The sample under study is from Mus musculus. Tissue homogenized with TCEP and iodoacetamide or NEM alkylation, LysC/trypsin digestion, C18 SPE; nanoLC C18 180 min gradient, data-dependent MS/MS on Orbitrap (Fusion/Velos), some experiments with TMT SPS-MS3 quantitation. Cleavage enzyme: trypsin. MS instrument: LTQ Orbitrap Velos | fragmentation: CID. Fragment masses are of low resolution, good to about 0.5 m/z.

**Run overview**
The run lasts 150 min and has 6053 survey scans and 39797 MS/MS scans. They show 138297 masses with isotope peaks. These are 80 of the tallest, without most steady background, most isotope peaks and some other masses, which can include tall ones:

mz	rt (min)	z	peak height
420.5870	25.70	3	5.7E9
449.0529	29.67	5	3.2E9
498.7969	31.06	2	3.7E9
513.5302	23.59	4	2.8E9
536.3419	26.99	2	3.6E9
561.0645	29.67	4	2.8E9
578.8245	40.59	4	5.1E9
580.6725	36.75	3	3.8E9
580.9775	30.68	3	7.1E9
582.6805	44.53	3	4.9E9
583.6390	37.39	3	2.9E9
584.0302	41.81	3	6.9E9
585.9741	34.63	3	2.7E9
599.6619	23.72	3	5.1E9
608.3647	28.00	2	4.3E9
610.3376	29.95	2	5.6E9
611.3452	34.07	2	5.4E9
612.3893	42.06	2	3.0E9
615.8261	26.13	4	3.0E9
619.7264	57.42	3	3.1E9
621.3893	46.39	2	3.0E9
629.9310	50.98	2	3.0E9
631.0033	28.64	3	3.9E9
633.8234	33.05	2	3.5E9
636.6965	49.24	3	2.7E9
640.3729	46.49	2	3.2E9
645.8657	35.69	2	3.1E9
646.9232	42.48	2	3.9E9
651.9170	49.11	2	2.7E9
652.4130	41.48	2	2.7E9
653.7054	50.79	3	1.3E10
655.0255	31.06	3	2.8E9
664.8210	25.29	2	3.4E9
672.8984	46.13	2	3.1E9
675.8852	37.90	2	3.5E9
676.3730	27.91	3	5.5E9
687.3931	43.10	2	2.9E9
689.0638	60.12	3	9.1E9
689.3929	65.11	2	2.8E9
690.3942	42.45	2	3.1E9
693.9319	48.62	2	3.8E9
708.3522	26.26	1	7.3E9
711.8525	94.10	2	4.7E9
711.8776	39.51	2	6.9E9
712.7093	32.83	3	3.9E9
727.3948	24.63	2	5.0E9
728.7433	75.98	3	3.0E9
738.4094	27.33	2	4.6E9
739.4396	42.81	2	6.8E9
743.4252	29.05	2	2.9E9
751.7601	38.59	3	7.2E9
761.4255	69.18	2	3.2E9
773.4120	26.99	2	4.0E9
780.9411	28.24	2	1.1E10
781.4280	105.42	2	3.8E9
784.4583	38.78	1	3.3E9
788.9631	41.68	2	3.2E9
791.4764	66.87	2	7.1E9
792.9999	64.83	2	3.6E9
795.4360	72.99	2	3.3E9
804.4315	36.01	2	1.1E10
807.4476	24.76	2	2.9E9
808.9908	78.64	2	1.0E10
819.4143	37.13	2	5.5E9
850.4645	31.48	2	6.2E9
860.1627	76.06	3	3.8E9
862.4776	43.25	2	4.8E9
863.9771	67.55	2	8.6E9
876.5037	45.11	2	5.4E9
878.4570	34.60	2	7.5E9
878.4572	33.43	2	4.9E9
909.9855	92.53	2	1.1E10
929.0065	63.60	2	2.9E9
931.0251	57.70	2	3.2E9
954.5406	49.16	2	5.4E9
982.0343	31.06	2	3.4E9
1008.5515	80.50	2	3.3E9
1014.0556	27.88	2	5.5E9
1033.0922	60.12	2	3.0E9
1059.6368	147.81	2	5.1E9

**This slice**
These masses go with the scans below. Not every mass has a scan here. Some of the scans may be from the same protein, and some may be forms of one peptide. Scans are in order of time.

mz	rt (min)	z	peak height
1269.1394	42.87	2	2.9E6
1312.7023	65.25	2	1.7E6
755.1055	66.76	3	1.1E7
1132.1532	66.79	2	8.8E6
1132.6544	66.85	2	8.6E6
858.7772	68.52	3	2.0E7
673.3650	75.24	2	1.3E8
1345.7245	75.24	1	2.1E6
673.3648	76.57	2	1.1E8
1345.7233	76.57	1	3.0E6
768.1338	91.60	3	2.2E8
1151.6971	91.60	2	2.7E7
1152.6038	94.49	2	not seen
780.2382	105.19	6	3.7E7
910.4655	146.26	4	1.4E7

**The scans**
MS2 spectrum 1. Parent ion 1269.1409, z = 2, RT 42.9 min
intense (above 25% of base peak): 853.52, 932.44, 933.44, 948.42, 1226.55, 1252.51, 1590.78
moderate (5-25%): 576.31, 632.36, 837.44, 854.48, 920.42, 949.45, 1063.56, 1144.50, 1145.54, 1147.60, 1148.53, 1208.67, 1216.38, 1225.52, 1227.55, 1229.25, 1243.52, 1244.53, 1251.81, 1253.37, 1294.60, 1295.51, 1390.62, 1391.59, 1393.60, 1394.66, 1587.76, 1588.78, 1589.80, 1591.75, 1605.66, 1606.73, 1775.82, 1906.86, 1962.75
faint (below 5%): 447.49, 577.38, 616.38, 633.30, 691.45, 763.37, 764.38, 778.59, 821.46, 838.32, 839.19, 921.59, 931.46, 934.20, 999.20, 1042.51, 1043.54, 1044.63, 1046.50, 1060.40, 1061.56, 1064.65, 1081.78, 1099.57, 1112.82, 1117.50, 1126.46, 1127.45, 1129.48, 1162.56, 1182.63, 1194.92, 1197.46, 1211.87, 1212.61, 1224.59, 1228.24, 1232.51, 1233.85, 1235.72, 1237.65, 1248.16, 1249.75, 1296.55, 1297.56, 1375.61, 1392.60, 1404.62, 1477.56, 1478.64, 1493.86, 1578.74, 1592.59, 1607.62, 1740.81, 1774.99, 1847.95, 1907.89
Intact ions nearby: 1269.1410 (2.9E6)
Assignment: [TMT6plex]-EASDMGQPVVFSQPGSDEAK[TMT6plex]
Conf.: 99%
Alternatives: none close
Source protein: Iron-sulfur cluster transfer protein NUBPL (Nubpl, Q9CWD8)
Explained peaks: 576.31 is y3, 691.45 is y4, 932.44 is y7, 1060.40 is y8, 1147.60 is y9, 1294.60 is y10, 1393.60 is y11, 1589.80 is y13, 1774.99 is y15, 632.36 is b4, 763.37 is b5, 948.42 is b7, 1144.50 is b9, 1243.52 is b10, 1390.62 is b11, 1477.56 is b12, 1605.66 is b13, 1042.51 is y8-H2O, 1043.54 is y8-NH3, 1129.48 is y9-H2O, 1375.61 is y11-H2O, 931.46 is b7-NH3, 1126.46 is b9-H2O, 1225.52 is b10-H2O, 1226.55 is b10-NH3, 1587.76 is b13-H2O, 1588.78 is b13-NH3, 920.42 is a7, 577.38 is y3 13C, 633.30 is b4 13C, 764.38 is b5 13C, 933.44 is y7 13C, 949.45 is b7 13C, 1044.63 is y8-NH3 13C, 1061.56 is y8 13C, 1148.53 is y9 13C, 1227.55 is b10-NH3 13C, 1295.51 is y10 13C, 1394.66 is y11 13C

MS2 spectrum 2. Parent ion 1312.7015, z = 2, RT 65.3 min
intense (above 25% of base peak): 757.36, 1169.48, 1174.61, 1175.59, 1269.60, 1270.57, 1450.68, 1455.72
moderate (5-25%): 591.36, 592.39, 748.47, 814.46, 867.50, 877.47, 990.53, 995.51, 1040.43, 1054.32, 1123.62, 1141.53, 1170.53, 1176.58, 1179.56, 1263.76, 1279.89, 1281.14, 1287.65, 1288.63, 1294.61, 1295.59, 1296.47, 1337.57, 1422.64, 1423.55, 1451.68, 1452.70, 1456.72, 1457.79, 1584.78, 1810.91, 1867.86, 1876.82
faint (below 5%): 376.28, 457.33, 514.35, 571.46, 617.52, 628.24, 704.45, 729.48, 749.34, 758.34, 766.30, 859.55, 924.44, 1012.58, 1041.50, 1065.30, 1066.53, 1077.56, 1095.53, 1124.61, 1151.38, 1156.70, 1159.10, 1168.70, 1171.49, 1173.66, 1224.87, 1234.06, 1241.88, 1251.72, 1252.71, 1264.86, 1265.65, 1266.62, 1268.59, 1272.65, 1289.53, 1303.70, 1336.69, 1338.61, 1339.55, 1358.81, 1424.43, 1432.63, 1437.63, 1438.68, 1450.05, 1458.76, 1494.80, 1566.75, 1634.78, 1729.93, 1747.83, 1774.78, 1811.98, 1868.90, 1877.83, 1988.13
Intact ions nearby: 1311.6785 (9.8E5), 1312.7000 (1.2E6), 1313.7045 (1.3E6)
Assignment: [TMT6plex]-GVAGGGEGPEEPALPSLEGVSEK[TMT6plex]
Conf.: 99%
Alternatives: none close
Source protein: E3 ubiquitin-protein ligase RING1 (Ring1, O35730)
Explained peaks: 376.28 is y1, 592.39 is y3, 748.47 is y5, 877.47 is y6, 990.53 is y7, 1077.56 is y8, 1174.61 is y9, 1287.65 is y10, 1358.81 is y11, 1455.72 is y12, 1584.78 is y13, 1810.91 is y15, 1867.86 is y16, 457.33 is b3, 514.35 is b4, 628.24 is b6, 757.36 is b7, 814.46 is b8, 1040.43 is b10, 1169.48 is b11, 1266.62 is b12, 1337.57 is b13, 1450.68 is b14, 1634.78 is b16, 1747.83 is b17, 1876.82 is b18, 1269.60 is y10-H2O, 1566.75 is y13-H2O, 1151.38 is b11-H2O, 1432.63 is b14-H2O, 1729.93 is b17-H2O, 1141.53 is a11, 1422.64 is a14, 1303.70 is p-H2O++, 749.34 is y5 13C, 758.34 is b7 13C, 1041.50 is b10 13C, 1170.53 is b11 13C, 1175.59 is y9 13C, 1270.57 is y10-H2O 13C, 1288.63 is y10 13C, 1338.61 is b13 13C, 1451.68 is b14 13C, 1456.72 is y12 13C, 1811.98 is y15 13C, 1868.90 is y16 13C, 1877.83 is b18 13C

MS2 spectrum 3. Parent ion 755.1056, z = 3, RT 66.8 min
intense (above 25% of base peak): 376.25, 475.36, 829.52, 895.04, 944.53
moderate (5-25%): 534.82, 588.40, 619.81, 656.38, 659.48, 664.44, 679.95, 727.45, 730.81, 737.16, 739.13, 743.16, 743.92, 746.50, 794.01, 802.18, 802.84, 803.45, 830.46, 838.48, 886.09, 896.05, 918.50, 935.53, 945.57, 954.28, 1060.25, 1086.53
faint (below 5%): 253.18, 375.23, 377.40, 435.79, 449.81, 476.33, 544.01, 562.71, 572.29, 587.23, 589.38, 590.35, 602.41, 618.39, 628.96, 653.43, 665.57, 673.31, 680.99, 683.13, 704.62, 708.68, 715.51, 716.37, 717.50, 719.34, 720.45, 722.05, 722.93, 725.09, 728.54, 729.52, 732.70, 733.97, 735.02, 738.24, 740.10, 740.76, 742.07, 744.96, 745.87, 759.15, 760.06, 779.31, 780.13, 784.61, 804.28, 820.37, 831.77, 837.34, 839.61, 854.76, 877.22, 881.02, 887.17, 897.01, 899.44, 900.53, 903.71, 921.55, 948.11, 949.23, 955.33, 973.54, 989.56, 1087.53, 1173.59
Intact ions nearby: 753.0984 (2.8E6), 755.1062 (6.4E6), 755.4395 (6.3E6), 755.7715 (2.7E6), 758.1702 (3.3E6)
Assignment: [TMT6plex]-ATTVNIGSISTADGSALVK[TMT6plex]
Conf.: 99%
Alternatives: none close
Source protein: Exosome complex component RRP43 (Exosc8, Q9D753)
Explained peaks: 376.25 is y1, 475.36 is y2, 588.40 is y3, 659.48 is y4, 746.50 is y5, 803.45 is y6, 918.50 is y7, 989.56 is y8, 881.02 is y16++, 602.41 is b4, 716.37 is b5, 829.52 is b6, 973.54 is b8, 1086.53 is b9, 1173.59 is b10, 802.84 is b15++, 838.48 is b16++, 895.04 is b17++, 944.53 is b18++, 664.44 is b12-H2O++, 794.01 is b15-H2O++, 886.09 is b17-H2O++, 377.40 is y1 13C, 476.33 is y2 13C, 717.50 is b5 13C, 804.28 is y6 13C, 830.46 is b6 13C, 1087.53 is b9 13C

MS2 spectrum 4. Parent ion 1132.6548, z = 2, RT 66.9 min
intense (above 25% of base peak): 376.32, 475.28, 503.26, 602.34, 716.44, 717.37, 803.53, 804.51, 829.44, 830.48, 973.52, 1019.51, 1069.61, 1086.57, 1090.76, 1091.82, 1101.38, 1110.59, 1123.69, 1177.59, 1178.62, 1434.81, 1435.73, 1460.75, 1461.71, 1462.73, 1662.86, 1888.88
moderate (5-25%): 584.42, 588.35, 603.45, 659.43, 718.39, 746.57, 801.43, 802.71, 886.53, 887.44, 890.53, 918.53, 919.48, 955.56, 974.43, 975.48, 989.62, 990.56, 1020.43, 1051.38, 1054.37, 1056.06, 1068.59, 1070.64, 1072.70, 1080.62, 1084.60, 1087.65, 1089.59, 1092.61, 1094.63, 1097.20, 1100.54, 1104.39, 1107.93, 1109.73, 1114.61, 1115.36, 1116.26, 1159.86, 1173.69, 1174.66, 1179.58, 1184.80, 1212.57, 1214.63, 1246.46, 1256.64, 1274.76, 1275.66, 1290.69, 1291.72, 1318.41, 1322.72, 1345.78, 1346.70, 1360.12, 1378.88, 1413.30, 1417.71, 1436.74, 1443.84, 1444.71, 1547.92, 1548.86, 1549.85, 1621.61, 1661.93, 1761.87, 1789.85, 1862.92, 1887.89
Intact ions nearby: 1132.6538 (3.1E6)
Assignment: [TMT6plex]-ATTVNIGSISTADGSALVK[TMT6plex] picked at isotope +1
Conf.: 99%
Alternatives: none close
Source protein: Exosome complex component RRP43 (Exosc8, Q9D753)
Explained peaks: 376.32 is y1, 588.35 is y3, 659.43 is y4, 746.57 is y5, 803.53 is y6, 918.53 is y7, 989.62 is y8, 1177.59 is y10, 1290.69 is y11, 1434.81 is y13, 1547.92 is y14, 1661.93 is y15, 503.26 is b3, 602.34 is b4, 716.44 is b5, 829.44 is b6, 886.53 is b7, 973.52 is b8, 1086.57 is b9, 1173.69 is b10, 1274.76 is b11, 1345.78 is b12, 1460.75 is b13, 1887.89 is b18, 1417.71 is y13-NH3, 584.42 is b4-H2O, 955.56 is b8-H2O, 1068.59 is b9-H2O, 1069.61 is b9-NH3, 1256.64 is b11-H2O, 801.43 is a6, 475.28 is y2 or a3, 603.45 is b4 13C, 717.37 is b5 13C, 830.48 is b6 13C, 1070.64 is b9-NH3 13C, 1087.65 is b9 13C, 1174.66 is b10 13C, 1275.66 is b11 13C, 1346.70 is b12 13C

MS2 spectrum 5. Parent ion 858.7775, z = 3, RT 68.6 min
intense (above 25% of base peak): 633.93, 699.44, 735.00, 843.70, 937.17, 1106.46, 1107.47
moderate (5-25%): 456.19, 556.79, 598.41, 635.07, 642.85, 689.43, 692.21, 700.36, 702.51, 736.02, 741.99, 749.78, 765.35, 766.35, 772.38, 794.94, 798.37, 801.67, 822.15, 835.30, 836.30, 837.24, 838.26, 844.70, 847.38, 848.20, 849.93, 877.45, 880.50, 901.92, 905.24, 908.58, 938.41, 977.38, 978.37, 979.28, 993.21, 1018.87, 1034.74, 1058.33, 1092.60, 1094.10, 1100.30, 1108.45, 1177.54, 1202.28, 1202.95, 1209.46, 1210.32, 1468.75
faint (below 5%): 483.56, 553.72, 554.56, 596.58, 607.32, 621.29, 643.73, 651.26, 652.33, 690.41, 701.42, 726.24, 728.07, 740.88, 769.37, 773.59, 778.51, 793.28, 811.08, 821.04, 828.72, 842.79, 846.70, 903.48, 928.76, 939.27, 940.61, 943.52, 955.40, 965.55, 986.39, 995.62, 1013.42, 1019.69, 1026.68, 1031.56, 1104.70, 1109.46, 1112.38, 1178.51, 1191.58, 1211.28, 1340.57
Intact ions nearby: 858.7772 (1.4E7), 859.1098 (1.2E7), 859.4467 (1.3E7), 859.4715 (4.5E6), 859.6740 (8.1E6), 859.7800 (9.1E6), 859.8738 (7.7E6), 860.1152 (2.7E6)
Assignment: [TMT6plex]-GAPAQDPVFTALAPEDPPDPSPR
Conf.: 90%
Alternatives: none close
Source protein: UPF0449 protein C19orf25 homolog (Q9D7E4)
Explained peaks: 456.19 is y4, 765.35 is y7, 880.50 is y8, 1106.46 is y10, 1177.54 is y11, 903.48 is y17++, 769.37 is b6, 965.55 is b8, 642.85 is b11++, 699.44 is b12++, 1468.75 is b13, 735.00 is b13++, 633.93 is b11-H2O++, 766.35 is y7 13C, 1107.47 is y10 13C, 1178.51 is y11 13C

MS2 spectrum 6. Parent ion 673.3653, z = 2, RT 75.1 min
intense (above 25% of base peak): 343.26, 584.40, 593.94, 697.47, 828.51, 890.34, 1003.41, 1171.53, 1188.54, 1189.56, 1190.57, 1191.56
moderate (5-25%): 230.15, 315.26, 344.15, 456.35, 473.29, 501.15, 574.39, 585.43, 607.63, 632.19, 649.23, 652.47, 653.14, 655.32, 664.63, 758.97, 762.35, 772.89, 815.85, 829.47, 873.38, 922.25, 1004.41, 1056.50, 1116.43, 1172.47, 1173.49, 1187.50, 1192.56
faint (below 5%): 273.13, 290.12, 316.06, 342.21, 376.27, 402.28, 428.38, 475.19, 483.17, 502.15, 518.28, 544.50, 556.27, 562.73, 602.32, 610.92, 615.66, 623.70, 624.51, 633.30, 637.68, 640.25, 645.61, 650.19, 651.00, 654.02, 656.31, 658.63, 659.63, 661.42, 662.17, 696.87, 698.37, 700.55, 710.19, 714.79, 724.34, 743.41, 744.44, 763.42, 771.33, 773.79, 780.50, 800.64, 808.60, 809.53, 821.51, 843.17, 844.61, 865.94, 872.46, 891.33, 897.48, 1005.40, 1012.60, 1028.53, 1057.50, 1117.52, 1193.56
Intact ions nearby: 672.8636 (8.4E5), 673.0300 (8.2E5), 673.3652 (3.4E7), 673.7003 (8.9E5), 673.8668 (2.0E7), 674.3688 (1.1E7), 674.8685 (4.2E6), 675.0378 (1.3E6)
Assignment: [TMT6plex]-ILQIMC[Nethylmaleimide]DR
Conf.: 99%
Alternatives: none close
Source protein: Acyl-CoA dehydrogenase family member 11 (Acad11, Q80XL6)
Explained peaks: 290.12 is y2, 518.28 is y3, 649.23 is y4, 762.35 is y5, 890.34 is y6, 1003.41 is y7, 343.26 is b1, 456.35 is b2, 584.40 is b3, 697.47 is b4, 828.51 is b5, 1056.50 is b6, 1171.53 is b7, 273.13 is y2-NH3, 501.15 is y3-NH3, 632.19 is y4-NH3, 872.46 is y6-H2O, 873.38 is y6-NH3, 315.26 is a1, 428.38 is a2, 1028.53 is a6, 664.63 is p-H2O++, 502.15 is y3-NH3 13C, 585.43 is b3 13C, 633.30 is y4-NH3 13C, 650.19 is y4 13C, 698.37 is b4 13C, 763.42 is y5 13C, 829.47 is b5 13C, 891.33 is y6 13C, 1004.41 is y7 13C, 1057.50 is b6 13C, 1172.47 is b7 13C

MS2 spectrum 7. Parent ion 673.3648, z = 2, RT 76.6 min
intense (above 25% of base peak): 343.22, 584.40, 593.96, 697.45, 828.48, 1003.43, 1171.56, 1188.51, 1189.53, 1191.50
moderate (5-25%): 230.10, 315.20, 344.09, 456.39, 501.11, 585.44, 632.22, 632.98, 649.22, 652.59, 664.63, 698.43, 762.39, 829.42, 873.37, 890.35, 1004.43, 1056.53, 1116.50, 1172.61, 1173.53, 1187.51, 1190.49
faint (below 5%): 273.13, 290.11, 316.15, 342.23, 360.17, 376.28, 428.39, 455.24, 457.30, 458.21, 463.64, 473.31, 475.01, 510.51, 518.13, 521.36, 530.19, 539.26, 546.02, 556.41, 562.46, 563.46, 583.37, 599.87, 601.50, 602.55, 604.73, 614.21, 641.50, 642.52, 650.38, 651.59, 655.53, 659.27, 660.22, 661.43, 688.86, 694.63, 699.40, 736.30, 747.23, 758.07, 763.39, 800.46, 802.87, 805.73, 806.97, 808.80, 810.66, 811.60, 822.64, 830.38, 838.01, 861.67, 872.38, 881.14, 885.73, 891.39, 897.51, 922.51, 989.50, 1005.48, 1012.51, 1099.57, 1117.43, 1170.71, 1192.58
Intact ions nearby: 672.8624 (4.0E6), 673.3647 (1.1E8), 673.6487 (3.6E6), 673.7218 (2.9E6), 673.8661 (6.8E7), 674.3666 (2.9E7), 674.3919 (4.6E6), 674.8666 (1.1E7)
Same precursor as scan 6, but 2 min later. Shared peaks include scan 6's b6, b7, y2, y3, y4, y5, y6 and y7.
Assignment: [TMT6plex]-ILQIMC[Nethylmaleimide]DR
Conf.: 99%
Alternatives: none close
Source protein: Acyl-CoA dehydrogenase family member 11 (Acad11, Q80XL6)
Explained peaks: 290.11 is y2, 518.13 is y3, 649.22 is y4, 762.39 is y5, 890.35 is y6, 1003.43 is y7, 343.22 is b1, 456.39 is b2, 584.40 is b3, 697.45 is b4, 828.48 is b5, 1056.53 is b6, 1171.56 is b7, 273.13 is y2-NH3, 501.11 is y3-NH3, 632.22 is y4-NH3, 872.38 is y6-H2O, 873.37 is y6-NH3, 315.20 is a1, 428.39 is a2, 556.41 is a3, 800.46 is a5, 664.63 is p-H2O++, 457.30 is b2 13C, 585.44 is b3 13C, 650.38 is y4 13C, 698.43 is b4 13C, 763.39 is y5 13C, 829.42 is b5 13C, 891.39 is y6 13C, 1004.43 is y7 13C, 1172.61 is b7 13C

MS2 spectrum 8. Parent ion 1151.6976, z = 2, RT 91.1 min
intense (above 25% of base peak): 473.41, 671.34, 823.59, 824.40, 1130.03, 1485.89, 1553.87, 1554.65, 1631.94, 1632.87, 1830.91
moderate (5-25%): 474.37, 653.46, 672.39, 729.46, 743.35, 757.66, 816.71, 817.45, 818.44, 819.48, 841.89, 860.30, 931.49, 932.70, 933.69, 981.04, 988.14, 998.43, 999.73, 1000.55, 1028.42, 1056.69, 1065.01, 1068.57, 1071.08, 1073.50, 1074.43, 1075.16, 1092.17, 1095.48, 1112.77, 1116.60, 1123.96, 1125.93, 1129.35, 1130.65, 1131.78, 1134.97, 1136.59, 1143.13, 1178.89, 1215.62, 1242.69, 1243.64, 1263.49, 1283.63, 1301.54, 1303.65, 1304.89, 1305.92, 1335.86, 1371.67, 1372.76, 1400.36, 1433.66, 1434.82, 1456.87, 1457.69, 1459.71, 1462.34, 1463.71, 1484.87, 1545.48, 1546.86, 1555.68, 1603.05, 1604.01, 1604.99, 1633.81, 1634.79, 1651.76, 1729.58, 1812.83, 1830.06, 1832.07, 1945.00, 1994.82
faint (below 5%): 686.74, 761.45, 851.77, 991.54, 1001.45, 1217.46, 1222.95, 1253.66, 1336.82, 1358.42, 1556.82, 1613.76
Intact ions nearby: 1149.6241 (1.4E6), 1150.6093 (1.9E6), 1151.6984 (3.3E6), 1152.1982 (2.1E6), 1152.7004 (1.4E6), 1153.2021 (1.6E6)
Assignment: [TMT6plex]-IGK[TMT6plex]LEGWELFPTPK[TMT6plex]
Conf.: 99%
Alternatives: none close
Source protein: NADH dehydrogenase [ubiquinone] 1 alpha subcomplex subunit 11 (Ndufa11, Q9D8B4)
Explained peaks: 473.41 is y2, 671.34 is y4, 818.44 is y5, 931.49 is y6, 1303.65 is y9, 981.04 is y13++, 757.66 is b3, 999.73 is b5, 1056.69 is b6, 1242.69 is b7, 1371.67 is b8, 1484.87 is b9, 1631.94 is b10, 816.71 is b10++, 1830.06 is b12, 653.46 is y4-H2O, 729.46 is a3, 1456.87 is a9, 1604.01 is a10, 474.37 is y2 13C, 819.48 is y5 13C, 1000.55 is b5 13C

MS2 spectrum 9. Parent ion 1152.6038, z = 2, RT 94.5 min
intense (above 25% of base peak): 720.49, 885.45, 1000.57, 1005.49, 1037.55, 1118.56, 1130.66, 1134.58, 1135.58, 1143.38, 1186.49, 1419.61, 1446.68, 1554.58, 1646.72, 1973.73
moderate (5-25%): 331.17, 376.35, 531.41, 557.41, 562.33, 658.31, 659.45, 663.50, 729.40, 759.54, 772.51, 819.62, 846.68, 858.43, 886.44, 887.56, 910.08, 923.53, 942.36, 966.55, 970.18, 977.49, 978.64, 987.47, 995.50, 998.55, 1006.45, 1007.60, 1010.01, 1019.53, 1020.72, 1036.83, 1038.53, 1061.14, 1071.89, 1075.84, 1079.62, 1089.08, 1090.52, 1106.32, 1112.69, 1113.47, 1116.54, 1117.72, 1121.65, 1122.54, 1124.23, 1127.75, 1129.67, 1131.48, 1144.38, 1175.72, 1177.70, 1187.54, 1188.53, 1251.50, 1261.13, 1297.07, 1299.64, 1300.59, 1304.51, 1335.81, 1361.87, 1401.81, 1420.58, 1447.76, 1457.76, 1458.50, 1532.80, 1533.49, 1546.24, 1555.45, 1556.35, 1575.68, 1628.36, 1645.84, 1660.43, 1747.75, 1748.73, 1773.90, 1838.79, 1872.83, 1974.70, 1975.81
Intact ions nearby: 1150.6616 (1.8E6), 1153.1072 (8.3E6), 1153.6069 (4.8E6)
Assignment: [TMT6plex]-TPETAEFLGEDLLQVEQR
Conf.: 99%
Alternatives: none close
Source protein: SH3 domain-binding protein 1 (Sh3bp1, P55194)
Explained peaks: 531.41 is y4, 659.45 is y5, 772.51 is y6, 885.45 is y7, 1000.57 is y8, 1129.67 is y9, 1186.49 is y10, 1299.64 is y11, 1446.68 is y12, 1575.68 is y13, 1646.72 is y14, 1747.75 is y15, 1973.73 is y17, 331.17 is b1, 557.41 is b3, 658.31 is b4, 729.40 is b5, 858.43 is b6, 1005.49 is b7, 1118.56 is b8, 1175.72 is b9, 1304.51 is b10, 1419.61 is b11, 1532.80 is b12, 1645.84 is b13, 1773.90 is b14, 1872.83 is b15, 1401.81 is b11-H2O, 977.49 is a7, 1090.52 is a8, 987.47 is b7-H2O or y17++, 1143.38 is p-H2O++, 886.44 is y7 13C, 1006.45 is b7 13C, 1187.54 is y10 13C, 1300.59 is y11 13C, 1420.58 is b11 13C, 1447.76 is y12 13C, 1748.73 is y15 13C, 1974.70 is y17 13C

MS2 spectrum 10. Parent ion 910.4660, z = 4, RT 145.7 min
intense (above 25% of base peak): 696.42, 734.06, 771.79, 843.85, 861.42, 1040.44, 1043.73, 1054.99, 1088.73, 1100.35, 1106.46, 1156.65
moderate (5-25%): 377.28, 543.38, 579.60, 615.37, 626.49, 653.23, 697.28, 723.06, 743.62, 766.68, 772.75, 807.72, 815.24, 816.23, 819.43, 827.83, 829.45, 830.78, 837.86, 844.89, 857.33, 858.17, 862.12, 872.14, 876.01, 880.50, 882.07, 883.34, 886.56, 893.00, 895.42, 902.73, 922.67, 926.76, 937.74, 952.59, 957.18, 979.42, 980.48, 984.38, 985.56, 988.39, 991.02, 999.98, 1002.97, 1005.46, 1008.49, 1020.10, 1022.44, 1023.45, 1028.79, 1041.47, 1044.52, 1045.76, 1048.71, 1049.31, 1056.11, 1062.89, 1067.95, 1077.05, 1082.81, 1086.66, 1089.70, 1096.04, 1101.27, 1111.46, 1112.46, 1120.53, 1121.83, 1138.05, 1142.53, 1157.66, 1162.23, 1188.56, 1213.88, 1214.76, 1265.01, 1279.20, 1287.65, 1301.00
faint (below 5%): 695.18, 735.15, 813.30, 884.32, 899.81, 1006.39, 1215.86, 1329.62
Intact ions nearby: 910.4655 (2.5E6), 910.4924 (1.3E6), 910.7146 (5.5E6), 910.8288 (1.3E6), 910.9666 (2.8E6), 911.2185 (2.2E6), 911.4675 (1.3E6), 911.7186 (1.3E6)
Assignment: [TMT6plex]-K[TMT6plex]QVEVDAQQC[Nethylmaleimide]MLEILDTAGTEQFTAMR
Conf.: 90%
Alternatives: none close
Source protein: Ras-related protein Rap-1b (Rap1b, Q99JI6)
Explained peaks: 1040.44 is y9, 1111.46 is y10, 922.67 is b11++, 1043.73 is b13++, 1100.35 is b14++, 1156.65 is b15++, 1022.44 is y9-H2O, 1041.47 is y9 13C

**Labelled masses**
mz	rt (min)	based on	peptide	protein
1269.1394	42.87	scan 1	[TMT6plex]-EASDMGQPVVFSQPGSDEAK[TMT6plex]	Nubpl
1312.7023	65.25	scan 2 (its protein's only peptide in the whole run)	[TMT6plex]-GVAGGGEGPEEPALPSLEGVSEK[TMT6plex]	Ring1 (rests on one peptide)
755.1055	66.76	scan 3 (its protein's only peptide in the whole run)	[TMT6plex]-ATTVNIGSISTADGSALVK[TMT6plex]	Exosc8 (rests on one peptide)
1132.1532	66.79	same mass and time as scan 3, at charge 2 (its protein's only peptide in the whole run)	[TMT6plex]-ATTVNIGSISTADGSALVK[TMT6plex]	Exosc8 (rests on one peptide)
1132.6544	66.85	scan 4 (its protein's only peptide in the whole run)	[TMT6plex]-ATTVNIGSISTADGSALVK[TMT6plex] picked at isotope +1	Exosc8 (rests on one peptide)
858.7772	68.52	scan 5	[TMT6plex]-GAPAQDPVFTALAPEDPPDPSPR	UPF0449 protein C19orf25 homolog (Q9D7E4)
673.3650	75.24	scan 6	[TMT6plex]-ILQIMC[Nethylmaleimide]DR	Acad11
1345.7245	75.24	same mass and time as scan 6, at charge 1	[TMT6plex]-ILQIMC[Nethylmaleimide]DR	Acad11
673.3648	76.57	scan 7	[TMT6plex]-ILQIMC[Nethylmaleimide]DR	Acad11
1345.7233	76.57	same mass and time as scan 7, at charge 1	[TMT6plex]-ILQIMC[Nethylmaleimide]DR	Acad11
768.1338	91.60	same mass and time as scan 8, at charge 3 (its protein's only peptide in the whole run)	[TMT6plex]-IGK[TMT6plex]LEGWELFPTPK[TMT6plex]	Ndufa11 (rests on one peptide)
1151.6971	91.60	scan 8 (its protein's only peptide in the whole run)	[TMT6plex]-IGK[TMT6plex]LEGWELFPTPK[TMT6plex]	Ndufa11 (rests on one peptide)
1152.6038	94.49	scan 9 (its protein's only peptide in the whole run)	[TMT6plex]-TPETAEFLGEDLLQVEQR	Sh3bp1 (rests on one peptide)
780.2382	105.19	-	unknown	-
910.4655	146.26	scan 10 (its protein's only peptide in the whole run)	[TMT6plex]-K[TMT6plex]QVEVDAQQC[Nethylmaleimide]MLEILDTAGTEQFTAMR	Rap1b (rests on one peptide)